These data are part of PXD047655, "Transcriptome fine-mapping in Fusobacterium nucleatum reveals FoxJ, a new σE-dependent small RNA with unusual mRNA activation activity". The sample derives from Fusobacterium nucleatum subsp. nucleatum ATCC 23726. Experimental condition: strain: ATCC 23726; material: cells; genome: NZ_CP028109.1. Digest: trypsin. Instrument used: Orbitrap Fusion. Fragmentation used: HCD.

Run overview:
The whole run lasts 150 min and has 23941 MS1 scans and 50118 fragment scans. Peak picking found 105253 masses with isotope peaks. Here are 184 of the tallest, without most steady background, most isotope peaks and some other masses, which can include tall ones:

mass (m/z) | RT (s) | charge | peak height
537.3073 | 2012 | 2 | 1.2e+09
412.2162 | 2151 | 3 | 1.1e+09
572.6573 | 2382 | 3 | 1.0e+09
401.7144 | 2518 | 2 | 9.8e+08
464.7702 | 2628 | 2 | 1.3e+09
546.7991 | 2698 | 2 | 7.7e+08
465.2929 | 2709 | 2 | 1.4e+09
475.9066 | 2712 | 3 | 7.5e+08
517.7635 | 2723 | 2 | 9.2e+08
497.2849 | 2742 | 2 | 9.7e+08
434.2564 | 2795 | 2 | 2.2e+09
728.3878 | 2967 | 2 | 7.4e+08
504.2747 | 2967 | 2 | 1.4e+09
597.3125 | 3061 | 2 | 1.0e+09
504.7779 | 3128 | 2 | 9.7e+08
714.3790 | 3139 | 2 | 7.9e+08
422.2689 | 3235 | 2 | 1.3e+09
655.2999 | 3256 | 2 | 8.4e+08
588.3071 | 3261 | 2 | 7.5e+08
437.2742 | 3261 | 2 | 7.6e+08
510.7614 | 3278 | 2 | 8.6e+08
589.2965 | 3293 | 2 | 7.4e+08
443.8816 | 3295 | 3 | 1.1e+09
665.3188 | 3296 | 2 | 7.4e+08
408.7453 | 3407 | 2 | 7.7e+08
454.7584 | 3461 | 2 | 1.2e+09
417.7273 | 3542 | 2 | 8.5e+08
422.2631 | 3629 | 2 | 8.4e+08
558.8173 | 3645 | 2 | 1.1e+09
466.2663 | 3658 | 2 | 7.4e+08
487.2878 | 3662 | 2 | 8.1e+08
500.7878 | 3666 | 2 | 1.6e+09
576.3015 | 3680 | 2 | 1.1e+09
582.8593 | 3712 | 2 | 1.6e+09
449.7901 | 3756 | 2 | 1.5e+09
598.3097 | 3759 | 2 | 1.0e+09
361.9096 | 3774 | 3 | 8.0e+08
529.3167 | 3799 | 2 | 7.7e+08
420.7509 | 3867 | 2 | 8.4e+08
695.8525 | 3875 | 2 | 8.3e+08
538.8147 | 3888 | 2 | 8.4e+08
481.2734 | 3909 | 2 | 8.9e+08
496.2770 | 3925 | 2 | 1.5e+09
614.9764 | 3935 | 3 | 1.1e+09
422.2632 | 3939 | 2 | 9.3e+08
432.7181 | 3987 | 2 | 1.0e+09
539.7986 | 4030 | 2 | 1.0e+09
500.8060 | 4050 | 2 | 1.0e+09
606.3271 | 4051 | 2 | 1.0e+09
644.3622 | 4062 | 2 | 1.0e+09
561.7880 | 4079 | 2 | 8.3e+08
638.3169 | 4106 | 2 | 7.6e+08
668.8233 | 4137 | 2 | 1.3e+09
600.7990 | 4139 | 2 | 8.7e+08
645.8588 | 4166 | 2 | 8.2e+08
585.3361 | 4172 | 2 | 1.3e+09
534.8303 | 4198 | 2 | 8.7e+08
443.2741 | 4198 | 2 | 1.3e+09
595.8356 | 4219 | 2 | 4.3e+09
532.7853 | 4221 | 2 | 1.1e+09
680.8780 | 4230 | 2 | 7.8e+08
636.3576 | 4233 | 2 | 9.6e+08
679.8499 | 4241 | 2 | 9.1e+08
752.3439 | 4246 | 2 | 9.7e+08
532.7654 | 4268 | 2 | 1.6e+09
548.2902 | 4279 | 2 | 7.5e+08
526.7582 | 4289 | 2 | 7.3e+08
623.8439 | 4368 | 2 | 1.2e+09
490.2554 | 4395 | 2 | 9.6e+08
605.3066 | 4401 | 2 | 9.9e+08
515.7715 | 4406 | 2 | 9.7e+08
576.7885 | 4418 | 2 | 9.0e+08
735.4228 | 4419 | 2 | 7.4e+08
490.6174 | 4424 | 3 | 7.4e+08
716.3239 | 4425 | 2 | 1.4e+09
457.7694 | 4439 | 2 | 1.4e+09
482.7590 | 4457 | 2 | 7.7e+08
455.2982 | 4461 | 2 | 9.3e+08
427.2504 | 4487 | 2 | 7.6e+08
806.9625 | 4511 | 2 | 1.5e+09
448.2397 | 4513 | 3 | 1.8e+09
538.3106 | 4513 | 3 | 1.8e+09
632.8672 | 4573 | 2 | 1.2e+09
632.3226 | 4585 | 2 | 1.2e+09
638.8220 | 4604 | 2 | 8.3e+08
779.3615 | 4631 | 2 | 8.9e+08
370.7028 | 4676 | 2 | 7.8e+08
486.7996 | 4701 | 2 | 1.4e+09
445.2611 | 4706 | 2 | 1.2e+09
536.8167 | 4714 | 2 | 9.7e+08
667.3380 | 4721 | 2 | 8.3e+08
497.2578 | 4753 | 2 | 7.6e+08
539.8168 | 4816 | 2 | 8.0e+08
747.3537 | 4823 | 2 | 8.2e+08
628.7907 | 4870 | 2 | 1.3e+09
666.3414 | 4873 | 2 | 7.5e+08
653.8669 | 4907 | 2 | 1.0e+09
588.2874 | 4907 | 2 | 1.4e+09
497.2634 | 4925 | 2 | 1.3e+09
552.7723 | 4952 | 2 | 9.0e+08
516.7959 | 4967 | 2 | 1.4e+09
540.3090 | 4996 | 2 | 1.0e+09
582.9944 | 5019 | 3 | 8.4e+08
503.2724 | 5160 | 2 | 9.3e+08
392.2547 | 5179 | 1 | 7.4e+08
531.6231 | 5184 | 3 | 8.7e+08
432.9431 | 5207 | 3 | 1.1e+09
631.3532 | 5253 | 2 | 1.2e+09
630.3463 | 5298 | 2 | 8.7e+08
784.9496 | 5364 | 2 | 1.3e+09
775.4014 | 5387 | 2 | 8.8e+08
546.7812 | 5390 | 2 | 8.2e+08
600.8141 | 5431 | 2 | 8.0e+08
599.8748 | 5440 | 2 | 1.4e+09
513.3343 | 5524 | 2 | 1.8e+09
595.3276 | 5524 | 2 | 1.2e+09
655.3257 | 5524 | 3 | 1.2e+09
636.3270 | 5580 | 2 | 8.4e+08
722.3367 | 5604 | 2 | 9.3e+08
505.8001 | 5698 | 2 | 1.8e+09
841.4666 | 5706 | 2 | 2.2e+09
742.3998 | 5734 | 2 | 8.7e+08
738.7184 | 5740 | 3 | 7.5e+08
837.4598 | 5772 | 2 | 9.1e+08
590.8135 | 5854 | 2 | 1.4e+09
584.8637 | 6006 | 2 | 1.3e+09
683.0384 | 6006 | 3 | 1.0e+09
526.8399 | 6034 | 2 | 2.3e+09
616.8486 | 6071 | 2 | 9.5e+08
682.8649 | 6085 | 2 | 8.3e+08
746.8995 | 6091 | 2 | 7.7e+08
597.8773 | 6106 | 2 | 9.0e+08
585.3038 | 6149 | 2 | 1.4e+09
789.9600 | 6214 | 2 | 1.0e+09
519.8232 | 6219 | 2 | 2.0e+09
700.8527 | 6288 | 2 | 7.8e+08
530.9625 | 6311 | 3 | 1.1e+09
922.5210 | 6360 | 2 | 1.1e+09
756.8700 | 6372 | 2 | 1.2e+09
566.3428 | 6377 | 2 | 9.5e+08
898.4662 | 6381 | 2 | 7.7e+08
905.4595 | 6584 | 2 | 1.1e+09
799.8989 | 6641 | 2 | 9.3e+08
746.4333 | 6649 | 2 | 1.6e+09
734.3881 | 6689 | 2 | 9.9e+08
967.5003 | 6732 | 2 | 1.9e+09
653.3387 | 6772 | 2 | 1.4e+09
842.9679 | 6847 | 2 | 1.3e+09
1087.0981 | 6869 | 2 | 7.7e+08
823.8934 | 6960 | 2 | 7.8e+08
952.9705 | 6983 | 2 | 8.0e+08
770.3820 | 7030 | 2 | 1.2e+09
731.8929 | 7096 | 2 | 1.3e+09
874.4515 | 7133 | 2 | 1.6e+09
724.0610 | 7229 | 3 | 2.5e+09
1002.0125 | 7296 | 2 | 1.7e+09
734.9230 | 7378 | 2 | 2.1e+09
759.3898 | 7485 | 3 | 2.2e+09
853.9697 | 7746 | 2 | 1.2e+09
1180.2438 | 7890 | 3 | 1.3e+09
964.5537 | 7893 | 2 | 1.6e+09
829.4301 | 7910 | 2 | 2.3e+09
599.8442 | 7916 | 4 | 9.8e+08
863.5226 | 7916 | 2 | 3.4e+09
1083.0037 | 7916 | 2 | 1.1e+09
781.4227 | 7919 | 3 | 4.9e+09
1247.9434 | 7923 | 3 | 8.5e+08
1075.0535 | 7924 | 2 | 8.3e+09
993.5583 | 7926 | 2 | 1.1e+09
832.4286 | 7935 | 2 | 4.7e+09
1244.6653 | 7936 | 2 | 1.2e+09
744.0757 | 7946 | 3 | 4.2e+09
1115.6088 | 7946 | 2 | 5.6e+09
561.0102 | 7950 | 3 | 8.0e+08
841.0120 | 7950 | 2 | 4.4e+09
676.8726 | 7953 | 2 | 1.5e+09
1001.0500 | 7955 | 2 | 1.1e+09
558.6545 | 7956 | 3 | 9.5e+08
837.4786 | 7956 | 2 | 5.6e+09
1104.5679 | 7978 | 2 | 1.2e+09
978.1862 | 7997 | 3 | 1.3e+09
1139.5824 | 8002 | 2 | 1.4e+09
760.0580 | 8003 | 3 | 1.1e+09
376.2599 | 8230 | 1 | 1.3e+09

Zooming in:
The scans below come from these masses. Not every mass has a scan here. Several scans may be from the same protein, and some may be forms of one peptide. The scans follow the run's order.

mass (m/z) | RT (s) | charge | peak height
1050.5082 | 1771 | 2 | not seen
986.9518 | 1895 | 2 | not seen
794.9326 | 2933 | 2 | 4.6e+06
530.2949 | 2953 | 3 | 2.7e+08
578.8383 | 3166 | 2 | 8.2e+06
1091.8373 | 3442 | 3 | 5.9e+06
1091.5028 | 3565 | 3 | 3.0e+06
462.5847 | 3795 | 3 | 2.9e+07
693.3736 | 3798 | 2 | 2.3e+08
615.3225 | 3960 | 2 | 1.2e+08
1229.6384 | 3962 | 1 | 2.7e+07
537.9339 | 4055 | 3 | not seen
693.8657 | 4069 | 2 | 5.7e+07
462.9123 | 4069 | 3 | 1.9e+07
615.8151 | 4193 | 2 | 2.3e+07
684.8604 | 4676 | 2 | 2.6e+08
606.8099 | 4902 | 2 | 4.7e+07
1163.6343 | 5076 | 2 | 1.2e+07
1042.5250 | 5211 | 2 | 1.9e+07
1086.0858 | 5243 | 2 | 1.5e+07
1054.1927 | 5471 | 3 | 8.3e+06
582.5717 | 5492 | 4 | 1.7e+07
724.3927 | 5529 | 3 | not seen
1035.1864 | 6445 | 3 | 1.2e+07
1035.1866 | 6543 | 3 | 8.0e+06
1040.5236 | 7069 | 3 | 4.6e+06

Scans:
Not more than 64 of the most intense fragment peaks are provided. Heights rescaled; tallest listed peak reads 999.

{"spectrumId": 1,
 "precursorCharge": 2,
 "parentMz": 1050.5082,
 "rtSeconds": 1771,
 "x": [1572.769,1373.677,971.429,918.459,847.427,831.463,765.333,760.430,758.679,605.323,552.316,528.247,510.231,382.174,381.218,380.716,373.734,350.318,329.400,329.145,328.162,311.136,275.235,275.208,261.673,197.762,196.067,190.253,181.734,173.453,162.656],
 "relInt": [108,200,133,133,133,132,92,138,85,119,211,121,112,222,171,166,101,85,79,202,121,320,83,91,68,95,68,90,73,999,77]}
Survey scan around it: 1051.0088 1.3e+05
What each peak is: 275.208 is y2 +KK, 605.323 is y6, 847.427 is y9 +GAN, 918.459 is y10 +A, 1373.677 is y14, 1572.769 is y16 +AQ, 329.145 is b3 +EAQ, 311.136 is b3-18, 382.174 is b4-18, 510.231 is b5-18, 328.162 is QAQ internal
Peptide: EAQAQAQAQQQAGANAGSDKK (confidence 90%)

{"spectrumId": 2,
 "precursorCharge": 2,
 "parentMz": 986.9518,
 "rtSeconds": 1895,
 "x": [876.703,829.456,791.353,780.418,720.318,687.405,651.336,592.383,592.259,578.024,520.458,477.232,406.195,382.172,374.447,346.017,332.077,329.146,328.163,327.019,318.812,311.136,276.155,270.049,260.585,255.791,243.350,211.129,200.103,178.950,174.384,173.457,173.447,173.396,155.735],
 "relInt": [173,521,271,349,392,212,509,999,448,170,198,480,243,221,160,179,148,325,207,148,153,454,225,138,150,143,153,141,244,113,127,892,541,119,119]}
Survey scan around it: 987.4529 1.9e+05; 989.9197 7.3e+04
Compared with scan 1, the neutral mass is about 127.11 Da lighter. Shared peaks include that scan's b3. Shifted by that mass: scan 1's y9 to 720.318 (y8 here), y10 to 791.353 (y9 here).
What each peak is: 406.195 is y4, 477.232 is y5 +A, 592.259 is y6 +N(+0.98), 720.318 is y8 +GA, 791.353 is y9 +A, 329.146 is b3 +EAQ, 311.136 is b3-18, 382.172 is b4-18, 200.103 is AGA internal, 328.163 is QAQ internal
Peptide: EAQAQAQAQQQAGAN(+0.98)AGSDK (confidence 90%)

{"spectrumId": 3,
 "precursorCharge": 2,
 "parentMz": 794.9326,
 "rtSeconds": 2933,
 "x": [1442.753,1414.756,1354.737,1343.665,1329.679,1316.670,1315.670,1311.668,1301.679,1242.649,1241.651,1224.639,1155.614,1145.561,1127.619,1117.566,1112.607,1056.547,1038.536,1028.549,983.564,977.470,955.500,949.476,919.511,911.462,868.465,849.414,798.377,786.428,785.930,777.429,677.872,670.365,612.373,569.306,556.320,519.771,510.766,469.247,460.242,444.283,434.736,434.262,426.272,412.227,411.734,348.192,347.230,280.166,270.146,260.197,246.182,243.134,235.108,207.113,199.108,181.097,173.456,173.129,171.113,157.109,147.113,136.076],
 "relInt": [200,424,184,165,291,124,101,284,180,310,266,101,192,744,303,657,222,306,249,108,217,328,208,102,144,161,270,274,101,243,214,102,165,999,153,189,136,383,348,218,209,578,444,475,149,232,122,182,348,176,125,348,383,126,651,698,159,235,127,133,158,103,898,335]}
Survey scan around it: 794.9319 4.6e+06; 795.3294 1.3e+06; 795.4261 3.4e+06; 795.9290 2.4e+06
What each peak is: 147.113 is y1 +K, 260.197 is y2 +I, 347.230 is y3 +S, 434.262 is y4 +S, 411.734 is y8^2, 919.511 is y9 +P, 556.320 is b5, 670.365 is b6 +N, 868.465 is b8 +PT, 434.736 is b8^2, 955.500 is b9 +S, 1056.547 is b10 +T, 1155.614 is b11 +V, 1242.649 is b12 +S, 1329.679 is b13 +S, 1442.753 is b14 +I, 1117.566 is y11-17, 1414.756 is y14-18, 469.247 is b9-18^2, 1038.536 is b10-18, 519.771 is b10-18^2, 569.306 is b11-18^2, 1224.639 is b12-18, 1311.668 is b13-18, 1028.549 is a10, 1127.619 is a11, 1301.679 is a13, 785.930 is precursor-18^2, 786.428 is precursor-17^2, 171.113 is AV internal, 181.097 is PT-18 internal, 199.108 is PT internal
Peptide: RQAVTNPTSTVSSIK (confidence 90%)
Probable co-eluting peptide: AYLEESRQPAPTVK, charge 2, m/z 794.92; its peaks: 235.108 is b2, 246.182 is y2, 348.192 is b3, 444.283 is y4, 612.373 is y6, 849.414 is b7, 977.470 is b8, 983.564 is y9, 1112.607 is y10, 1145.561 is b10, 1241.651 is y11, 1343.665 is b12, 1354.737 is y12

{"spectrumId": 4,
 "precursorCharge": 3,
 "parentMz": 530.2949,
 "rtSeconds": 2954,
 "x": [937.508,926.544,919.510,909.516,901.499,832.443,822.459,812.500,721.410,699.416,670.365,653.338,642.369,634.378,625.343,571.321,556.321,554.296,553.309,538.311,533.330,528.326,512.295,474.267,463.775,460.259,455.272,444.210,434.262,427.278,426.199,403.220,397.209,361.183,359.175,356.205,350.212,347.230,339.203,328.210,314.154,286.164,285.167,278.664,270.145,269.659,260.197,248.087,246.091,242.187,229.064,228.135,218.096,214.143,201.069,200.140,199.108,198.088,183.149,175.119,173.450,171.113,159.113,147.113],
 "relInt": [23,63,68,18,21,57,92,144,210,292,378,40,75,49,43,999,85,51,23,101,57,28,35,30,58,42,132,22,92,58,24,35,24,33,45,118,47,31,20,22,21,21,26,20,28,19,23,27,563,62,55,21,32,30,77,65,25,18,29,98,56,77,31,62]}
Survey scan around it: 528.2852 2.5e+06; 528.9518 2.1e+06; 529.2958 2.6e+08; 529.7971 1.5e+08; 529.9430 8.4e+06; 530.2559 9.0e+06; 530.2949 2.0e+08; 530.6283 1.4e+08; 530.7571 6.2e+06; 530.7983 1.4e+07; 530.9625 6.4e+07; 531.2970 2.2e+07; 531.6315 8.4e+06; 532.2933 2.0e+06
The same neutral mass as scan 3, at another charge and at about the same time. Recurring here: that scan's b5, b6, y1, y2, y3, y4 and y9.
What each peak is: 147.113 is y1 +K, 260.197 is y2 +I, 347.230 is y3 +S, 434.262 is y4 +S, 533.330 is y5 +V, 634.378 is y6 +T, 721.410 is y7 +S, 822.459 is y8 +T, 919.510 is y9 +P, 460.259 is y9^2, 285.167 is b2 +RQ, 356.205 is b3 +A, 455.272 is b4 +V, 556.321 is b5 +T, 278.664 is b5^2, 670.365 is b6 +N, 242.187 is y2-18, 403.220 is y8-17^2, 901.499 is y9-18, 538.311 is b5-18, 269.659 is b5-18^2, 653.338 is b6-17, 328.210 is a3, 427.278 is a4, 528.326 is a5, 642.369 is a6
Peptide: RQAVTNPTSTVSSIK (confidence 99%)
Probable co-eluting peptide: MNIKPIGER, charge 2, m/z 529.29; its peaks: 175.119 is y1, 246.091 is b2, 359.175 is b3, 361.183 is y3, 474.267 is y4, 571.321 is y5, 699.416 is y6, 812.500 is y7, 926.544 is y8

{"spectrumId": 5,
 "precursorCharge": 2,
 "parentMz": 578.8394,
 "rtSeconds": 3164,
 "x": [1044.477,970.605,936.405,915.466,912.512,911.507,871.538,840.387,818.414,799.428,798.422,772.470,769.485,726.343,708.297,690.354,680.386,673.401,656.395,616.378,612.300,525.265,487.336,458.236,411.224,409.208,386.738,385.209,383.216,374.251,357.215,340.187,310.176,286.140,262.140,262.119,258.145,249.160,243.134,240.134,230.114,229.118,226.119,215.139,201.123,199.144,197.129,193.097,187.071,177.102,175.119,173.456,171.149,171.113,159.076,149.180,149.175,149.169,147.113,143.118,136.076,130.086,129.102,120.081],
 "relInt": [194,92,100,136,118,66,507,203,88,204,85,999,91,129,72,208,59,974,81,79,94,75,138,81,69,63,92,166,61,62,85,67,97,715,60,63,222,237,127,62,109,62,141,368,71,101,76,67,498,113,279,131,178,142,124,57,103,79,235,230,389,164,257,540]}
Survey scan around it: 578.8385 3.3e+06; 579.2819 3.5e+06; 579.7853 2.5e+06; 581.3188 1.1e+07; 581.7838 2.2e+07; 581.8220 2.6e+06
What each peak is: 175.119 is y1 +R, 374.251 is y3 +AK, 487.336 is y4 +I, 616.378 is y5 +E, 673.401 is y6 +G, 772.470 is y7 +V, 386.738 is y7^2, 871.538 is y8 +V, 970.605 is y9 +V, 187.071 is b2 +GE, 286.140 is b3 +V, 385.209 is b4 +V, 159.076 is a2, 258.145 is a3, 357.215 is a4, 171.149 is VV-28 internal, 199.144 is VV internal, 201.123 is EV-28 internal, 215.139 is EI-28 internal, 229.118 is EV internal, 243.134 is EI internal
Peptide: GEVVVGEIAKR (confidence 99%)

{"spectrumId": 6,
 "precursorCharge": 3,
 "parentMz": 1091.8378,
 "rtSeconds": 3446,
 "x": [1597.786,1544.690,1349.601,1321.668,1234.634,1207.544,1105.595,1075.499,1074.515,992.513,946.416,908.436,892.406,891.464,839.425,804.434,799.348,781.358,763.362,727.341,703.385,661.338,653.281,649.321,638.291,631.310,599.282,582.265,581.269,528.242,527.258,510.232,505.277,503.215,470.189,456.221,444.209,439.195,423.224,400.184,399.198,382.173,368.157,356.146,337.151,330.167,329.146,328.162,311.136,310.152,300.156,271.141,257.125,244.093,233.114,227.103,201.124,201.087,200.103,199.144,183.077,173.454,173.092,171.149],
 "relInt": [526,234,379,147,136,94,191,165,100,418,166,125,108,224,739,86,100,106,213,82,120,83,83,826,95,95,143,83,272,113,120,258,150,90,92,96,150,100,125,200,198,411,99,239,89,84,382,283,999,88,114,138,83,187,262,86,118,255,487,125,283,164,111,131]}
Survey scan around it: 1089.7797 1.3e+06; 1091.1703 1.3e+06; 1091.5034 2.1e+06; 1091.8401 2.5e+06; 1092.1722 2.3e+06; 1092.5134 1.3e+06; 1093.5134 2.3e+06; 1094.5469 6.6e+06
What each peak is: 233.114 is y2 +VD, 201.087 is b2 +EA, 329.146 is b3 +Q, 400.184 is b4 +A, 528.242 is b5 +Q, 599.282 is b6 +A, 727.341 is b7 +Q, 1544.690 is y14-17, 183.077 is b2-18, 311.136 is b3-18, 382.173 is b4-18, 510.232 is b5-18, 581.269 is b6-18, 173.092 is a2, 200.103 is AGA internal, 257.125 is QAG internal, 271.141 is AQA internal, 300.156 is VAE internal, 328.162 is QAQ internal, 399.198 is AQAQ internal, 456.221 is QAQQ internal
Peptide: EAQAQAQAQQQAGANAGSDKKDEDVAEAEVVD as its M+2 isotope (confidence 60%); or EAQAQAQAQQQAGAN(+0.98)AGSDKKDEDVAEAEVVD as its M+1 isotope (confidence 20%)
Deamidation and a 13C precursor both add about 1 Da.

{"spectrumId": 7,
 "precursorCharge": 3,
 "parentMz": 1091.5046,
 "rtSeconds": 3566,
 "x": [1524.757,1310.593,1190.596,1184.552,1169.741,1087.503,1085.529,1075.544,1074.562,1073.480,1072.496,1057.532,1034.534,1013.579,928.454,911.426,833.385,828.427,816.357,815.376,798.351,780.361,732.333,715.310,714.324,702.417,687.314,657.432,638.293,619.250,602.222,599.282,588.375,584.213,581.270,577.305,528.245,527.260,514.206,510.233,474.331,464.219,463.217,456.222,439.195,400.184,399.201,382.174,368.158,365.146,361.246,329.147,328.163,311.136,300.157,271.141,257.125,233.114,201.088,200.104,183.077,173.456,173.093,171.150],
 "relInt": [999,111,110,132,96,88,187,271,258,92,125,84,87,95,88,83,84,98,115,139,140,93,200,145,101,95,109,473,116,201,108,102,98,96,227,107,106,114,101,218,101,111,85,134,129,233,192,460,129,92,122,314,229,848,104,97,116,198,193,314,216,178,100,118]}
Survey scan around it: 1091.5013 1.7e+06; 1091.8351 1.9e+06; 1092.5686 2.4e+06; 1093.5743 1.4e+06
What each peak is: 233.114 is y2 +VD, 201.088 is b2 +EA, 329.147 is b3 +Q, 400.184 is b4 +A, 528.245 is b5 +Q, 599.282 is b6 +A, 183.077 is b2-18, 311.136 is b3-18, 382.174 is b4-18, 510.233 is b5-18, 581.270 is b6-18, 780.361 is b8-18, 173.093 is a2, 200.104 is AGA internal, 257.125 is QAG internal, 271.141 is AQA internal, 300.157 is VAE internal, 328.163 is QAQ internal, 399.201 is AQAQ internal, 456.222 is QAQQ internal
Peptide: EAQAQAQAQQQAGANAGSDKKDEDVAEAEVVD as its M+1 isotope (confidence 75%); or EAQAQAQAQQQAGAN(+0.98)AGSDKKDEDVAEAEVVD (confidence 10%)

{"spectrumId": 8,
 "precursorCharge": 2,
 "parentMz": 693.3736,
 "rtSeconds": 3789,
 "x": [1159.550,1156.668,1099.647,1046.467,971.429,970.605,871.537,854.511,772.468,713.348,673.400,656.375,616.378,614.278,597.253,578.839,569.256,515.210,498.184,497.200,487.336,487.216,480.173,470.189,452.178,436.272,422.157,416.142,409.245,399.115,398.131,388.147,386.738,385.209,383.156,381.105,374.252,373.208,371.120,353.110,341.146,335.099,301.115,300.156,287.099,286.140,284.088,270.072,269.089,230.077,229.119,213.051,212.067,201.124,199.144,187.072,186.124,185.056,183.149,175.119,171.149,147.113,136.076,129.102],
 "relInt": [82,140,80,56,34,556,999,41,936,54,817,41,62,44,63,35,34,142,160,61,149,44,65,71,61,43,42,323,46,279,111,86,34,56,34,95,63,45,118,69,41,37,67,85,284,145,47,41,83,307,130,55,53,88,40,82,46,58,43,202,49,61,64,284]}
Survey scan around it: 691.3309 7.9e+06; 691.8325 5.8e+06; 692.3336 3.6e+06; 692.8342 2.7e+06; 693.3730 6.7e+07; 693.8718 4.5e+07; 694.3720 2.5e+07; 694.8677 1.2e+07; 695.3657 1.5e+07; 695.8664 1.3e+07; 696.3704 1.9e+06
Compared with scan 5, this peptide measures about 229.07 Da heavier. Shared peaks include scan 5's y3, y4, y5, y6, y7, y7^2, y8 and y9. Shifted by that mass: scan 5's b2 to 416.142 (b4 here), b3 to 515.210 (b5 here), b4 to 614.278 (b6 here).
What each peak is: 175.119 is y1 +R, 374.252 is y3 +AK, 487.336 is y4 +I, 616.378 is y5 +E, 673.400 is y6 +G, 772.468 is y7 +V, 386.738 is y7^2, 871.537 is y8 +V, 436.272 is y8^2, 970.605 is y9 +V, 1099.647 is y10 +E, 1156.668 is y11 +G, 578.839 is y11^2, 230.077 is b2 +DN, 287.099 is b3 +G, 416.142 is b4 +E, 515.210 is b5 +V, 614.278 is b6 +V, 713.348 is b7 +V, 656.375 is y6-17, 854.511 is y8-17, 212.067 is b2-18, 213.051 is b2-17, 269.089 is b3-18, 270.072 is b3-17, 398.131 is b4-18, 399.115 is b4-17, 497.200 is b5-18, 498.184 is b5-17, 597.253 is b6-17, 388.147 is a4, 487.216 is a5, 171.149 is VV-28 internal, 187.072 is GE internal, 199.144 is VV internal, 201.124 is EV-28 internal, 229.119 is EV internal, 286.140 is GEV internal, 300.156 is GEI internal, 301.115 is NGE internal, 385.209 is GEVV internal
Peptide: DNGEVVVGEIAKR (confidence 99%)

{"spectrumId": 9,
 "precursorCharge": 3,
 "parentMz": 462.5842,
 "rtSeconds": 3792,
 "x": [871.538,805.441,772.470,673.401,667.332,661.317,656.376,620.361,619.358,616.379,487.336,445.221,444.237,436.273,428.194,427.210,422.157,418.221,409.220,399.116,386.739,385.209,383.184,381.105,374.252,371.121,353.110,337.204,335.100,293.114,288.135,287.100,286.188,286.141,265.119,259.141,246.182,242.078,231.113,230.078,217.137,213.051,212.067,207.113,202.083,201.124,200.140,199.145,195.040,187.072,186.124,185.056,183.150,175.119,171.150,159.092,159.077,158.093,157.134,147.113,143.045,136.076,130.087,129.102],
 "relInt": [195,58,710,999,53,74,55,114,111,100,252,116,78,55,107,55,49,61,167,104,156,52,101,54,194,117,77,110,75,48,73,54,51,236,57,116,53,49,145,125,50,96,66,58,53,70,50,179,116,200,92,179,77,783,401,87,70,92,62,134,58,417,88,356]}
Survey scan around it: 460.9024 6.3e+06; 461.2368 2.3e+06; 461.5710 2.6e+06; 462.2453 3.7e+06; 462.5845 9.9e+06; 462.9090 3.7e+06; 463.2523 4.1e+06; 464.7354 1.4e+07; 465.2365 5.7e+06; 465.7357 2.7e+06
The same neutral mass as scan 8, in a different charge state and at about the same time. Shared peaks include scan 8's y3, y4, y5, y6, y7, y7^2, y8 and y8^2.
What each peak is: 175.119 is y1 +R, 374.252 is y3 +AK, 487.336 is y4 +I, 616.379 is y5 +E, 673.401 is y6 +G, 337.204 is y6^2, 772.470 is y7 +V, 386.739 is y7^2, 871.538 is y8 +V, 436.273 is y8^2, 230.078 is b2 +DN, 287.100 is b3 +G, 158.093 is y1-17, 286.188 is y2-17, 656.376 is y6-17, 212.067 is b2-18, 213.051 is b2-17, 399.116 is b4-17, 202.083 is a2, 159.077 is GE-28 internal, 171.150 is VV-28 internal, 187.072 is GE internal, 199.145 is VV internal, 200.140 is AK internal, 286.141 is GEV internal, 385.209 is GEVV internal
Peptide: DNGEVVVGEIAKR (confidence 99%)

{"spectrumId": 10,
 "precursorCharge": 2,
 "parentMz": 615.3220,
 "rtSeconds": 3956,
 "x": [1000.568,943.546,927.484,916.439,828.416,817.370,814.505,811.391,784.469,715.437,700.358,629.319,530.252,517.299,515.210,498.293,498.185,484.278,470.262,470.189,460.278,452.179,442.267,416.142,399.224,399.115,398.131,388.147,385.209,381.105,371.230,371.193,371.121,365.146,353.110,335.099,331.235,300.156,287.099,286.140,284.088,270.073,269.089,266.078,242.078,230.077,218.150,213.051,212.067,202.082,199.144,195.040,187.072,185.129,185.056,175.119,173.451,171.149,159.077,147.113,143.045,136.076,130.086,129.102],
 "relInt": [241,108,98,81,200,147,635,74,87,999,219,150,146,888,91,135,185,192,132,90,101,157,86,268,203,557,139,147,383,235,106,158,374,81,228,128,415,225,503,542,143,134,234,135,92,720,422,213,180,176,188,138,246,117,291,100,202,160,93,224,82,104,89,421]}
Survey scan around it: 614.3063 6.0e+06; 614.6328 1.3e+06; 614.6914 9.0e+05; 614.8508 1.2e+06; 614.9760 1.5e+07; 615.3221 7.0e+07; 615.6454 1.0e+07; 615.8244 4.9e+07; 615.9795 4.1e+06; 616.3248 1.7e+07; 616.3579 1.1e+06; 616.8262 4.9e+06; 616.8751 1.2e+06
Against scan 9, the neutral mass is about 156.10 Da lighter. Shared peaks include that scan's b2 and b3. Shifted by that mass: scan 9's y3 to 218.150 (y2 here), y4 to 331.235 (y3 here), y5 to 460.278 (y4 here), y6 to 517.299 (y5 here), y8 to 715.437 (y7 here).
What each peak is: 147.113 is y1 +K, 218.150 is y2 +A, 331.235 is y3 +I, 460.278 is y4 +E, 517.299 is y5 +G, 715.437 is y7 +VV, 814.505 is y8 +V, 943.546 is y9 +E, 1000.568 is y10 +G, 230.077 is b2 +DN, 287.099 is b3 +G, 416.142 is b4 +E, 515.210 is b5 +V, 129.102 is y1-18, 130.086 is y1-17, 442.267 is y4-18, 212.067 is b2-18, 213.051 is b2-17, 269.089 is b3-18, 270.073 is b3-17, 398.131 is b4-18, 399.115 is b4-17, 498.185 is b5-17, 202.082 is a2, 388.147 is a4, 159.077 is GE-28 internal, 171.149 is VV-28 internal, 185.129 is IA internal, 187.072 is GE internal, 199.144 is VV internal, 286.140 is GEV internal, 300.156 is GEI internal, 371.193 is GEIA internal, 385.209 is GEVV internal, 399.224 is VGEI internal
Peptide: DNGEVVVGEIAK (confidence 99%)

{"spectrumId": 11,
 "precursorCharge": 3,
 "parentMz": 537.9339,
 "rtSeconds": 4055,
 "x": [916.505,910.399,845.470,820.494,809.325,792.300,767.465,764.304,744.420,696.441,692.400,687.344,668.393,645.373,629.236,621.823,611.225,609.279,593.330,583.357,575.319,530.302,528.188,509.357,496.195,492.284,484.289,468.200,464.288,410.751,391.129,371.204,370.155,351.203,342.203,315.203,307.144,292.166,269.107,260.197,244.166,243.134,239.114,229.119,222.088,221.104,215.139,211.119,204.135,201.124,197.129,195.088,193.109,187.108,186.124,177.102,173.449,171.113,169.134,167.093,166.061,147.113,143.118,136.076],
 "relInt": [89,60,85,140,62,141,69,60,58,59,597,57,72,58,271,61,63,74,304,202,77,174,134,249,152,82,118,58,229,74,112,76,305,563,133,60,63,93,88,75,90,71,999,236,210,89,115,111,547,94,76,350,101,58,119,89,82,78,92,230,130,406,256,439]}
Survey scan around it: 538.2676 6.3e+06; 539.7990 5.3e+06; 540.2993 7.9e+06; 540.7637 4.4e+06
What each peak is: 147.113 is y1 +K, 204.135 is y2 +G, 351.203 is y3 +F, 464.288 is y4 +I, 593.330 is y5 +E, 692.400 is y6 +V, 820.494 is y7 +K, 410.751 is y7^2, 492.284 is y8^2 +Y, 621.823 is y11^2 +GSD, 687.344 is y12^2 +M, 239.114 is b2 +TH, 370.155 is b3 +M, 629.236 is b6 +GSD, 792.300 is b7 +Y, 186.124 is y2-18, 187.108 is y2-17, 575.319 is y5-18, 221.104 is b2-18, 496.195 is b5-18, 611.225 is b6-18, 211.119 is a2, 764.304 is a7, 201.124 is VE-28 internal, 215.139 is EI-28 internal, 229.119 is VE internal, 243.134 is EI internal, 269.107 is HM internal, 292.166 is YK internal, 342.203 is VEI internal, 391.129 is MGSD internal, 136.076 is imm Y
Peptide: THMGSDYKVEIFGK (confidence 99%)

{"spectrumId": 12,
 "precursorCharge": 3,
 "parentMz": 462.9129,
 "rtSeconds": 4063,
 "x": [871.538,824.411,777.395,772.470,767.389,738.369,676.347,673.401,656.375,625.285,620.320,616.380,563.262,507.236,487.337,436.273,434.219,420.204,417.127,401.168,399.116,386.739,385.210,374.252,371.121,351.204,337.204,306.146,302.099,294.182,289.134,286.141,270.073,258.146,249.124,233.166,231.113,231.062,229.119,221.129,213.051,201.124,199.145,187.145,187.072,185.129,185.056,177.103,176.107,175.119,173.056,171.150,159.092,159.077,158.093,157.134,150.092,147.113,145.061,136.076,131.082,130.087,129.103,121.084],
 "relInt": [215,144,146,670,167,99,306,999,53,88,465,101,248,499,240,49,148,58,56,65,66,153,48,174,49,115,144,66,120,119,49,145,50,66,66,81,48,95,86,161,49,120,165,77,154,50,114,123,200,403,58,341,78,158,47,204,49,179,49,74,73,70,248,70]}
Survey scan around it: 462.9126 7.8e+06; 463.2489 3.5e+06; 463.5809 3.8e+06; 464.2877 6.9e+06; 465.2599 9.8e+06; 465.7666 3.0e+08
Relative to scan 8, the neutral mass is about 0.98 Da heavier. The peaks in common include that scan's y3, y4, y5, y6, y7, y7^2, y8 and y8^2. Shifted by that mass: that scan's b2 to 231.062, b4 to 417.127.
What each peak is: 175.119 is y1 +R, 374.252 is y3 +AK, 487.337 is y4 +I, 616.380 is y5 +E, 673.401 is y6 +G, 337.204 is y6^2, 772.470 is y7 +V, 386.739 is y7^2, 871.538 is y8 +V, 436.273 is y8^2, 231.062 is b2 +DN(+0.98), 417.127 is b4 +GE, 158.093 is y1-17, 656.375 is y6-17, 213.051 is b2-18, 270.073 is b3-18, 399.116 is b4-18, 286.141 is GEV internal, 302.099 is N(+0.98)GE internal, 385.210 is GEVV internal, 401.168 is N(+0.98)GEV internal
Peptide: DN(+0.98)GEVVVGEIAKR (confidence 98%)

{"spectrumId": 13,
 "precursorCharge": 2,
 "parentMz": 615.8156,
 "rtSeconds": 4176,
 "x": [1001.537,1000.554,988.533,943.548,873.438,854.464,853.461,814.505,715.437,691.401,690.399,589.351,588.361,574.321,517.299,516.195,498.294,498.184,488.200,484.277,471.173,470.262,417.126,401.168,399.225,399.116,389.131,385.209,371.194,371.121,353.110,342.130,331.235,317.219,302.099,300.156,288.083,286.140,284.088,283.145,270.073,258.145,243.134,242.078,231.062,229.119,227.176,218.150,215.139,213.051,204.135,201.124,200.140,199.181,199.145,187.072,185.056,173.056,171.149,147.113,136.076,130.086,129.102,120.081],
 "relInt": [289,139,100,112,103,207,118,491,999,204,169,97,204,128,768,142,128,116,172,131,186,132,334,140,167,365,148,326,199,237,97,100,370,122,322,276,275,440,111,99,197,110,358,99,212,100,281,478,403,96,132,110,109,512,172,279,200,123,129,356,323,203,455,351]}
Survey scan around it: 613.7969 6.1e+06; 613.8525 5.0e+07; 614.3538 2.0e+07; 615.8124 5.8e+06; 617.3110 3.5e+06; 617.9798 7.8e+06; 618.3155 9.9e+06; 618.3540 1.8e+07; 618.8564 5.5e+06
Compared with scan 10, this peptide measures about 0.99 Da heavier. The peaks in common include scan 10's y1, y2, y3, y5, y7, y8 and y9. Shifted by that mass: scan 10's b2 to 231.062, b3 to 288.083, b4 to 417.126, b5 to 516.195.
What each peak is: 147.113 is y1 +K, 218.150 is y2 +A, 331.235 is y3 +I, 517.299 is y5 +GE, 715.437 is y7 +VV, 814.505 is y8 +V, 943.548 is y9 +E, 231.062 is b2 +DN(+0.98), 288.083 is b3 +G, 417.126 is b4 +E, 516.195 is b5 +V, 129.102 is y1-18, 130.086 is y1-17, 200.140 is y2-18, 201.124 is y2-17, 213.051 is b2-18, 270.073 is b3-18, 399.116 is b4-18, 498.184 is b5-18, 389.131 is a4, 488.200 is a5, 284.088 is N(+0.98)GE-18 internal, 286.140 is GEV internal, 300.156 is GEI internal, 302.099 is N(+0.98)GE internal, 371.194 is GEIA internal, 385.209 is GEVV internal, 399.225 is VGEI internal, 401.168 is N(+0.98)GEV internal
Peptide: DN(+0.98)GEVVVGEIAK (confidence 98%)

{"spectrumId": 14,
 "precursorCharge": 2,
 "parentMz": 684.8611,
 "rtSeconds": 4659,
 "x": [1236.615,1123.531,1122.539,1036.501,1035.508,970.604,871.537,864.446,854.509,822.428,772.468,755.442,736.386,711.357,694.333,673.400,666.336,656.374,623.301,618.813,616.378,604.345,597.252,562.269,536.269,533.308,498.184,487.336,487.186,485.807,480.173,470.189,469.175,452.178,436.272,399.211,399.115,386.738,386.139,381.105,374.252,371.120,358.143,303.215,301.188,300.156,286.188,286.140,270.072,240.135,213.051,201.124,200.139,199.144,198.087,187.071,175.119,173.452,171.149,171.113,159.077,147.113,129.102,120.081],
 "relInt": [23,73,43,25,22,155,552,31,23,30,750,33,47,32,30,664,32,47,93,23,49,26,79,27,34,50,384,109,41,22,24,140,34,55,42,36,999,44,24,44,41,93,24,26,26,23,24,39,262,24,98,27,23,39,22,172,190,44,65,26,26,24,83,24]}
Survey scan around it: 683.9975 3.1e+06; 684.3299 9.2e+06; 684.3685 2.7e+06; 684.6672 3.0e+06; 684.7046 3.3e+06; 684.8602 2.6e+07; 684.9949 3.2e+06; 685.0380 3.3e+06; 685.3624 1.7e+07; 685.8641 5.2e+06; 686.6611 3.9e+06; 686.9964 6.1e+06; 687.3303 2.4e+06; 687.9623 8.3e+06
Relative to scan 9, this peptide measures about 17.02 Da lighter. Shared peaks include scan 9's y3, y4, y5, y6, y7, y7^2, y8 and y8^2. Moved by the same mass: that scan's b2 to 213.051, b3 to 270.072.
What each peak is: 175.119 is y1 +R, 303.215 is y2 +K, 374.252 is y3 +A, 487.336 is y4 +I, 616.378 is y5 +E, 673.400 is y6 +G, 772.468 is y7 +V, 386.738 is y7^2, 871.537 is y8 +V, 436.272 is y8^2, 970.604 is y9 +V, 485.807 is y9^2, 213.051 is b2 +DN(-17.03), 270.072 is b3 +G, 399.115 is b4 +E, 498.184 is b5 +V, 597.252 is b6 +V, 286.188 is y2-17, 656.374 is y6-17, 755.442 is y7-17, 854.509 is y8-17, 381.105 is b4-18, 480.173 is b5-18, 371.120 is a4, 470.189 is a5, 159.077 is GE-28 internal, 171.149 is VV-28 internal, 187.071 is GE internal, 199.144 is VV internal, 200.139 is AK internal, 286.140 is GEV internal, 300.156 is GEI internal
Peptide: DN(-17.03)GEVVVGEIAKR (confidence 75%)

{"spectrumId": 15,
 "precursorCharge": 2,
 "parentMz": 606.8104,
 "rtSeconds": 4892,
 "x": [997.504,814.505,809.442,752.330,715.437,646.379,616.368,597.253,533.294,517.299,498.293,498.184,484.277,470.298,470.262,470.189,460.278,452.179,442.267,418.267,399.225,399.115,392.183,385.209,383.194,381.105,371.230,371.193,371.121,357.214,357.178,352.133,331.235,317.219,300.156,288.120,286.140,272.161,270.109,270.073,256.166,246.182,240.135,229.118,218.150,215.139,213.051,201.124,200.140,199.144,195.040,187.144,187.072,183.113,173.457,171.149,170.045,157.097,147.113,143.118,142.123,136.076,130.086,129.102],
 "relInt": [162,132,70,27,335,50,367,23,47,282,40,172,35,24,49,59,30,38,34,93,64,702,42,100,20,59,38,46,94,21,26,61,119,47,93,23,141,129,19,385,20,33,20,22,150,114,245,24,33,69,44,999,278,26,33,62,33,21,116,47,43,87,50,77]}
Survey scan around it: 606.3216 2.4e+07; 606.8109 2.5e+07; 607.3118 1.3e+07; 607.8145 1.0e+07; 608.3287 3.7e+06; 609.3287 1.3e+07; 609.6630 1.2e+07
Against scan 10, this peptide measures about 17.02 Da lighter. Shared peaks include that scan's y1, y2, y3, y4, y5, y7 and y8. Shifted by that mass: scan 10's b2 to 213.051, b3 to 270.073, b4 to 399.115, b5 to 498.184.
What each peak is: 147.113 is y1 +K, 218.150 is y2 +A, 331.235 is y3 +I, 460.278 is y4 +E, 517.299 is y5 +G, 616.368 is y6 +V, 715.437 is y7 +V, 814.505 is y8 +V, 213.051 is b2 +DN(-17.03), 270.073 is b3 +G, 399.115 is b4 +E, 498.184 is b5 +V, 597.253 is b6 +V, 129.102 is y1-18, 130.086 is y1-17, 200.140 is y2-18, 201.124 is y2-17, 442.267 is y4-18, 195.040 is b2-18, 381.105 is b4-18, 371.121 is a4, 470.189 is a5, 157.097 is VG internal, 171.149 is VV-28 internal, 187.072 is GE internal, 199.144 is VV internal, 229.118 is EV internal, 256.166 is VVG internal, 286.140 is GEV internal, 300.156 is GEI internal, 371.193 is GEIA internal, 385.209 is GEVV internal, 399.225 is VGEI internal
Peptide: DN(-17.03)GEVVVGEIAK (confidence 75%)

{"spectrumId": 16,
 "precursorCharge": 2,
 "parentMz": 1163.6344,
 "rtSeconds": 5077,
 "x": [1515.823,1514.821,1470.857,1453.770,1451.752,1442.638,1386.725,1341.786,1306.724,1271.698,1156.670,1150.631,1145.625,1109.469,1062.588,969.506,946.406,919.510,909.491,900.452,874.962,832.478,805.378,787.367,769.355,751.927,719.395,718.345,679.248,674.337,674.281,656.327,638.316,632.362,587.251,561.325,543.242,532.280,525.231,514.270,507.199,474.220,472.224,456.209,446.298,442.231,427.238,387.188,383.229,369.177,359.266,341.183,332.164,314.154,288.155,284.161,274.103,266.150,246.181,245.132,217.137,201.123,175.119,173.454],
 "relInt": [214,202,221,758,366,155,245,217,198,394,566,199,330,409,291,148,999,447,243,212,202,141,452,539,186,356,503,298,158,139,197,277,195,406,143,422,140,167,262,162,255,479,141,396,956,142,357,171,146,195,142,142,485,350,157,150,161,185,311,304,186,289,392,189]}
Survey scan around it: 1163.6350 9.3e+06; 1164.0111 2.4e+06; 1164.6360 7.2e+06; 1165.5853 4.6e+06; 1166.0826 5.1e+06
What each peak is: 175.119 is y1 +R, 1156.670 is y11, 1271.698 is y12 +N(+0.98), 1386.725 is y13 +D, 1514.821 is y14 +K, 1062.588 is y20^2, 387.188 is b4, 369.177 is b4-18, 1515.823 is y14 isotope
Peptide: TTPSVVNIKDN(+0.98)GEVVVGEIAKR (confidence 90%)

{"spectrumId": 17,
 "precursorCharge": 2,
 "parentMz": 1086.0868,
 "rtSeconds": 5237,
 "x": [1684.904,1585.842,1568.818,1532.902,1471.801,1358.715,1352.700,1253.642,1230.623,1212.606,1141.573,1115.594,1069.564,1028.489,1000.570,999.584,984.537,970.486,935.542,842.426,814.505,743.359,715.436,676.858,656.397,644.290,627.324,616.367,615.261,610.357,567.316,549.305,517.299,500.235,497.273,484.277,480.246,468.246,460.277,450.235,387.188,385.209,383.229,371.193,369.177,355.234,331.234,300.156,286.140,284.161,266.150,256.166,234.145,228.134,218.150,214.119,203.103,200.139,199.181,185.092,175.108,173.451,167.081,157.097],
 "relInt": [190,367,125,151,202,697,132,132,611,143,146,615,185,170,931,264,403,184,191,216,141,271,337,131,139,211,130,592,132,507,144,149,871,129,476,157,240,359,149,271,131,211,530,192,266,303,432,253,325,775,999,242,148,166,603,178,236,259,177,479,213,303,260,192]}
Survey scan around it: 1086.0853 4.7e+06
What each peak is: 218.150 is y2 +AK, 331.234 is y3 +I, 460.277 is y4 +E, 517.299 is y5 +G, 616.367 is y6 +V, 715.436 is y7 +V, 814.505 is y8 +V, 1000.570 is y10 +GE, 1115.594 is y11 +N(+0.98), 1230.623 is y12 +D, 1358.715 is y13 +K, 1471.801 is y14 +I, 1585.842 is y15 +N, 1684.904 is y16 +V, 984.537 is y19^2 +PSV, 203.103 is b2 +TT, 300.156 is b3 +P, 387.188 is b4 +S, 200.139 is y2-18, 1212.606 is y12-18, 1568.818 is y15-17, 185.092 is b2-18, 369.177 is b4-18, 468.246 is b5-18, 567.316 is b6-18, 175.108 is a2, 157.097 is VG internal, 214.119 is VN internal, 228.134 is NI internal, 256.166 is VVG internal, 266.150 is PSV-18 internal, 284.161 is PSV internal, 286.140 is TPS internal, 355.234 is VVVG internal, 371.193 is GEIA internal, 383.229 is PSVV internal, 385.209 is TPSV internal, 497.273 is PSVVN internal, 610.357 is PSVVNI internal
Peptide: TTPSVVNIKDN(+0.98)GEVVVGEIAK as its M+1 isotope (confidence 90%)

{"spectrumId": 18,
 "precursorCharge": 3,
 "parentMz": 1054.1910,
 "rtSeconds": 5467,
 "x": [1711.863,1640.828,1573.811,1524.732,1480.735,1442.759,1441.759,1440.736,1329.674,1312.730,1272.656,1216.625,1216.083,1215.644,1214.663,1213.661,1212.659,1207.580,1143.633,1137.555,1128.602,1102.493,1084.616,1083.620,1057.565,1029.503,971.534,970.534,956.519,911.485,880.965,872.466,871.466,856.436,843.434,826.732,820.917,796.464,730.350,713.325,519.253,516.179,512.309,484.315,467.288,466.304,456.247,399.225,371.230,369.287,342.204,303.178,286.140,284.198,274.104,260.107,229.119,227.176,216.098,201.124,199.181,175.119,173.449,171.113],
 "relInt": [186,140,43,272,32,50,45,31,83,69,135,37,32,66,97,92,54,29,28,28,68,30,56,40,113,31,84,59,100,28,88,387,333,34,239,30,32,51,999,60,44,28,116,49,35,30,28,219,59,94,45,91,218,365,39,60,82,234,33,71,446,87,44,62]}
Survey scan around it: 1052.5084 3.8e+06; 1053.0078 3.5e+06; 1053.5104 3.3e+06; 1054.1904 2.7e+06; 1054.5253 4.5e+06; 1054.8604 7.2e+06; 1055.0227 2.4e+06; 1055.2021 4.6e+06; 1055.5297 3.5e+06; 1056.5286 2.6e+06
What each peak is: no ion series assigned
Peptide: no reliable match

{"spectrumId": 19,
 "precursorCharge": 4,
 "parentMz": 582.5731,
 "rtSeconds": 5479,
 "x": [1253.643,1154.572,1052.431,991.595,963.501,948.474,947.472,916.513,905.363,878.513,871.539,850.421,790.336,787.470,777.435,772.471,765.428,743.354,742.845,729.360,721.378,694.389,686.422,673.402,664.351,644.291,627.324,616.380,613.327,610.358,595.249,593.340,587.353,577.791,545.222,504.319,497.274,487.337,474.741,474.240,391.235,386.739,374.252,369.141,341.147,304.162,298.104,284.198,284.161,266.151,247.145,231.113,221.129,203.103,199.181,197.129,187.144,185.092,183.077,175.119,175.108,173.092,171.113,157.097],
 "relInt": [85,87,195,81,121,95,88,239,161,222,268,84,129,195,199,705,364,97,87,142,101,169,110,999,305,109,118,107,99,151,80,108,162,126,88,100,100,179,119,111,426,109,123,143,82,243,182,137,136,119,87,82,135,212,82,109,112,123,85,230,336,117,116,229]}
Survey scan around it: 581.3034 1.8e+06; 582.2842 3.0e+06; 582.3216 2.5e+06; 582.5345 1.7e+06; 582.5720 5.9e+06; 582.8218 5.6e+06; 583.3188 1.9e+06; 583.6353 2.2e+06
What each peak is: 175.119 is y1 +R, 374.252 is y3 +AK, 487.337 is y4 +I, 616.380 is y5 +E, 673.402 is y6 +G, 772.471 is y7 +V, 386.739 is y7^2, 871.539 is y8 +V, 203.103 is b2 +TT, 185.092 is b2-18, 175.108 is a2, 266.151 is PSV-18 internal, 284.161 is PSV internal, 497.274 is PSVVN internal, 610.358 is PSVVNI internal
Peptide: TTPSVVNIKDN(+0.98)GEVVVGEIAKR as its M+1 isotope (confidence 70%); or TTPSVVN(+0.98)IKDNGEVVVGEIAKR as its M+1 isotope (confidence 15%)

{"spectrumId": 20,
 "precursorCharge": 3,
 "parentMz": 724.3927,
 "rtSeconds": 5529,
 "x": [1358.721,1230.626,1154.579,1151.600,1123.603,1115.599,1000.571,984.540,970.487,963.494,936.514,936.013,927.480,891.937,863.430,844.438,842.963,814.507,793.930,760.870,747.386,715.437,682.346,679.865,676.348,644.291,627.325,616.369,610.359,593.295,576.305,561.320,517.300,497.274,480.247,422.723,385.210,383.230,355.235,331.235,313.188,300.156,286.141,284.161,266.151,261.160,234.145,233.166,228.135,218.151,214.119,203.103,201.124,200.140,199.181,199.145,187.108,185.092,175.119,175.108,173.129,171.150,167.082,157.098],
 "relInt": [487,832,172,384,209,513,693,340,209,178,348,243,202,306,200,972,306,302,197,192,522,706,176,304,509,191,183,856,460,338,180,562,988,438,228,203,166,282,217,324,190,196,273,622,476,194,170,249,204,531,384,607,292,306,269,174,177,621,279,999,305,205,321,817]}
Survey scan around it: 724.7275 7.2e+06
What each peak is: 218.151 is y2 +AK, 331.235 is y3 +I, 517.300 is y5 +GE, 616.369 is y6 +V, 715.437 is y7 +V, 814.507 is y8 +V, 1000.571 is y10 +GE, 1115.599 is y11 +N(+0.98), 1230.626 is y12 +D, 1358.721 is y13 +K, 679.865 is y13^2, 842.963 is y16^2 +VNI, 936.013 is y18^2 +SV, 984.540 is y19^2 +P, 203.103 is b2 +TT, 300.156 is b3 +P, 200.140 is y2-18, 201.124 is y2-17, 185.092 is b2-18, 682.346 is b7-17, 175.108 is a2, 157.098 is VG internal, 171.150 is VV-28 internal, 187.108 is SV internal, 199.145 is VV internal, 214.119 is VN internal, 228.135 is NI internal, 266.151 is PSV-18 internal, 284.161 is PSV internal, 286.141 is TPS internal, 313.188 is VVN internal, 355.235 is VVVG internal, 383.230 is PSVV internal, 385.210 is TPSV internal, 497.274 is PSVVN internal, 610.359 is PSVVNI internal, 936.514 is y18^2 isotope
Peptide: TTPSVVNIKDN(+0.98)GEVVVGEIAK as its M+1 isotope (confidence 90%)

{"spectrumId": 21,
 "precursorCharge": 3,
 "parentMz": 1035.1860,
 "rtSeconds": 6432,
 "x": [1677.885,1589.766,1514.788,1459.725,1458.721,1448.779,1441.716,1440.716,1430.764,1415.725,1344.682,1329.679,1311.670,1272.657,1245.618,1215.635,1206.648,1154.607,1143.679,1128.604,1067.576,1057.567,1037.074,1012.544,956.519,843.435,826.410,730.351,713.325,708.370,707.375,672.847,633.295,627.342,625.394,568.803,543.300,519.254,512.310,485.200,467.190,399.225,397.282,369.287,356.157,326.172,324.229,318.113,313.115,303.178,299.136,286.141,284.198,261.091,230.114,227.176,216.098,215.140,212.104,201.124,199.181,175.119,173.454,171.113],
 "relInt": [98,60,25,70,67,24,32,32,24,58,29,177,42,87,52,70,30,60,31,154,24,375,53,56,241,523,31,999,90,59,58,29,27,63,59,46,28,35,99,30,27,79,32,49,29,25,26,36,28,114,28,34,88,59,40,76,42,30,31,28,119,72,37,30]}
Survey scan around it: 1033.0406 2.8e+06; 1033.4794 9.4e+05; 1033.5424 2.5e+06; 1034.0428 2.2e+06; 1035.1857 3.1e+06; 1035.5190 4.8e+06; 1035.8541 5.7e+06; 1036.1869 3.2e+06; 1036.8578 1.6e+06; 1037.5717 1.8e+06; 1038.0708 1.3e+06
What each peak is: 175.119 is y1 +R, 303.178 is y3 +GA, 519.254 is y5 +SE, 633.295 is y6 +N, 730.351 is y7 +P, 843.435 is y8 +I, 956.519 is y9 +I, 1057.567 is y10 +T, 1128.604 is y11 +A, 1215.635 is y12 +S, 1272.657 is y13 +G, 1329.679 is y14 +G, 1458.721 is y15 +E, 1589.766 is y16 +M, 227.176 is b2 +II, 284.198 is b3 +G, 397.282 is b4 +I, 512.310 is b5 +D, 625.394 is b6 +L, 1245.618 is b12, 1344.682 is b13 +V, 1415.725 is b14 +A, 1514.788 is b15 +V, 713.325 is y7-17, 826.410 is y8-17, 1311.670 is y14-18, 1440.716 is y15-18, 1067.576 is b11-18, 199.181 is a2, 369.287 is a4, 171.113 is IG internal, 212.104 is PN internal, 215.140 is TI internal, 216.098 is TN internal, 261.091 is ME internal, 286.141 is GID internal, 299.136 is PNS internal, 318.113 is MEG internal, 324.229 is IIP internal, 399.225 is IGID internal, 485.200 is PNSEG internal, 1441.716 is y15-18 isotope, 1459.725 is y15 isotope
Peptide: IIGIDLGTTNSC(+57.02)VAVMEGGSATIIPNSEGAR (confidence 99%)

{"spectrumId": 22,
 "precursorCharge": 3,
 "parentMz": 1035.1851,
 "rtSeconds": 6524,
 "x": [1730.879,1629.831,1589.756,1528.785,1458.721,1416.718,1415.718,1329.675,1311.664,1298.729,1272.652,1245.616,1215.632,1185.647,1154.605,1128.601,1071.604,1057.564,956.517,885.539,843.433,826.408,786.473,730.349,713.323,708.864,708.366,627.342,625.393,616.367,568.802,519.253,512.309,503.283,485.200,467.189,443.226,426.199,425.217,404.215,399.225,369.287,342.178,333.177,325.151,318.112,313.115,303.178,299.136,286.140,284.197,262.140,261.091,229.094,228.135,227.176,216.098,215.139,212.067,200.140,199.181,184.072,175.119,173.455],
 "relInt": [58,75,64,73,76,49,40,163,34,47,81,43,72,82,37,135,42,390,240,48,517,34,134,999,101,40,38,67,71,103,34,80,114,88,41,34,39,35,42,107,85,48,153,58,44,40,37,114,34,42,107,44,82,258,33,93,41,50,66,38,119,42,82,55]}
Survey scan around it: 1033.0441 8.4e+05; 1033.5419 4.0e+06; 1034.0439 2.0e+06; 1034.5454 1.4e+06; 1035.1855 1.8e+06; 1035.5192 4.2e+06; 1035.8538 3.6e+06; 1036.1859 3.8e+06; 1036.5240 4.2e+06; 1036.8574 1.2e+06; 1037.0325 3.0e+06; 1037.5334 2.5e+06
The same precursor as scan 21, but 2 min later. The peaks in common include scan 21's y9, y10, y11, y12, y13, y14, y15 and y16.
What each peak is: 175.119 is y1 +R, 303.178 is y3 +GA, 519.253 is y5 +SE, 730.349 is y7 +PN, 843.433 is y8 +I, 956.517 is y9 +I, 1057.564 is y10 +T, 1128.601 is y11 +A, 1215.632 is y12 +S, 1272.652 is y13 +G, 1329.675 is y14 +G, 1458.721 is y15 +E, 1589.756 is y16 +M, 227.176 is b2 +II, 284.197 is b3 +G, 512.309 is b5 +ID, 625.393 is b6 +L, 1245.616 is b12, 1415.718 is b14 +VA, 713.323 is y7-17, 826.408 is y8-17, 1311.664 is y14-18, 199.181 is a2, 215.139 is TI internal, 216.098 is TN internal, 261.091 is ME internal, 286.140 is GID internal, 299.136 is PNS internal, 318.112 is MEG internal, 399.225 is IGID internal, 485.200 is PNSEG internal, 1416.718 is b14 isotope
Peptide: IIGIDLGTTNSC(+57.02)VAVMEGGSATIIPNSEGAR (confidence 99%)

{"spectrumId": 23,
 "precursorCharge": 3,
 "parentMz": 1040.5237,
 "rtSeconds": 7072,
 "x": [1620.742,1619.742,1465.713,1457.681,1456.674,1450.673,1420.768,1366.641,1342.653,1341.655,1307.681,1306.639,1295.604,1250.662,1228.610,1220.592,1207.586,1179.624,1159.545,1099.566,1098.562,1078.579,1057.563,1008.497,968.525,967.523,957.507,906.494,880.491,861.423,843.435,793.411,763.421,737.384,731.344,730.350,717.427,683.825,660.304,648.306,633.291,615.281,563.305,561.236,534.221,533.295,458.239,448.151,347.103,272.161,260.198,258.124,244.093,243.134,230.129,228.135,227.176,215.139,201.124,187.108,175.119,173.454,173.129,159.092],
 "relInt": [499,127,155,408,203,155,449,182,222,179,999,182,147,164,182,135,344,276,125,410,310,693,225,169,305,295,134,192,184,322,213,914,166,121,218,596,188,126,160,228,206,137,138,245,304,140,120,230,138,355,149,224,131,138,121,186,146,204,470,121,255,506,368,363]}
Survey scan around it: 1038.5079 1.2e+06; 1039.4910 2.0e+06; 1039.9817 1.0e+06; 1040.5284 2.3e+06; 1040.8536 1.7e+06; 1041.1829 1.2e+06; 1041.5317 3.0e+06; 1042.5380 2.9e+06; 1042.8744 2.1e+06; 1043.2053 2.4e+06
Relative to scan 21, the neutral mass is about 16.01 Da heavier. The peaks in common include scan 21's b2, y1, y6, y7, y8 and y10.
What each peak is: 175.119 is y1 +R, 633.291 is y6, 730.350 is y7 +P, 843.435 is y8 +I, 1057.563 is y10 +TI, 227.176 is b2 +II, 615.281 is y6-18
Peptide: IIGIDLGTTNSC(+57.02)VAVM(+15.99)EGGSATIIPNSEGAR (confidence 60%)

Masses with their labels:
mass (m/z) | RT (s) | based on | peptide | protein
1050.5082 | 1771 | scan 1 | EAQAQAQAQQQAGANAGSDKK | a variant or close relative of dnaK
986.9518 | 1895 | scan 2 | EAQAQAQAQQQAGAN(+0.98)AGSDK | a variant or close relative of dnaK
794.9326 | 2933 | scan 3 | RQAVTNPTSTVSSIK | dnaK
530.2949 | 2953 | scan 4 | RQAVTNPTSTVSSIK | dnaK
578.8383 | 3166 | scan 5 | GEVVVGEIAKR | dnaK
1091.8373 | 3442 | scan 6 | EAQAQAQAQQQAGANAGSDKKDEDVAEAEVVD as its M+2 isotope (uncertain) | a variant or close relative of dnaK
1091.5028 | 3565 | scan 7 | EAQAQAQAQQQAGANAGSDKKDEDVAEAEVVD as its M+1 isotope (modification uncertain) | a variant or close relative of dnaK
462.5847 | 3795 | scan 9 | DNGEVVVGEIAKR | dnaK
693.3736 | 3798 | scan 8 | DNGEVVVGEIAKR | dnaK
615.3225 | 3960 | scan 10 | DNGEVVVGEIAK | dnaK
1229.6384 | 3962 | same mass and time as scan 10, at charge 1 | DNGEVVVGEIAK | dnaK
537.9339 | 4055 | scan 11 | THMGSDYKVEIFGK | dnaK
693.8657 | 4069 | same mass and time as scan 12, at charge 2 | DN(+0.98)GEVVVGEIAKR | dnaK
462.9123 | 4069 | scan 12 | DN(+0.98)GEVVVGEIAKR | dnaK
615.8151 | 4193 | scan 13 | DN(+0.98)GEVVVGEIAK | dnaK
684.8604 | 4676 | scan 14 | DN(-17.03)GEVVVGEIAKR (uncertain) | dnaK, if the peptide is right
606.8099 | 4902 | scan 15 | DN(-17.03)GEVVVGEIAK (uncertain) | dnaK, if the peptide is right
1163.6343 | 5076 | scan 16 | TTPSVVNIKDN(+0.98)GEVVVGEIAKR | dnaK
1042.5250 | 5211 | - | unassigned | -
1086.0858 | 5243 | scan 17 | TTPSVVNIKDN(+0.98)GEVVVGEIAK as its M+1 isotope | dnaK
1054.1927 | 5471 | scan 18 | unassigned | -
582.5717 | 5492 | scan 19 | TTPSVVNIKDN(+0.98)GEVVVGEIAKR as its M+1 isotope (uncertain) | dnaK
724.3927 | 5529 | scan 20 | TTPSVVNIKDN(+0.98)GEVVVGEIAK as its M+1 isotope | dnaK
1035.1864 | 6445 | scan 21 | IIGIDLGTTNSC(+57.02)VAVMEGGSATIIPNSEGAR | dnaK
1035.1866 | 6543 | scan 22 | IIGIDLGTTNSC(+57.02)VAVMEGGSATIIPNSEGAR | dnaK
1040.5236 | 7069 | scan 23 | IIGIDLGTTNSC(+57.02)VAVM(+15.99)EGGSATIIPNSEGAR (uncertain) | dnaK, if the peptide is right

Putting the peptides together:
- Scans 1, 2, 3, 4, 5, 6, 7, 8, 9, 10, 11, 12, 13, 16, 17, 19, 20, 21 and 22: 11 peptides of Chaperone protein DnaK (dnaK, Q8RH05) or of its close relatives. Scans 14, 15 and 23 may belong here too.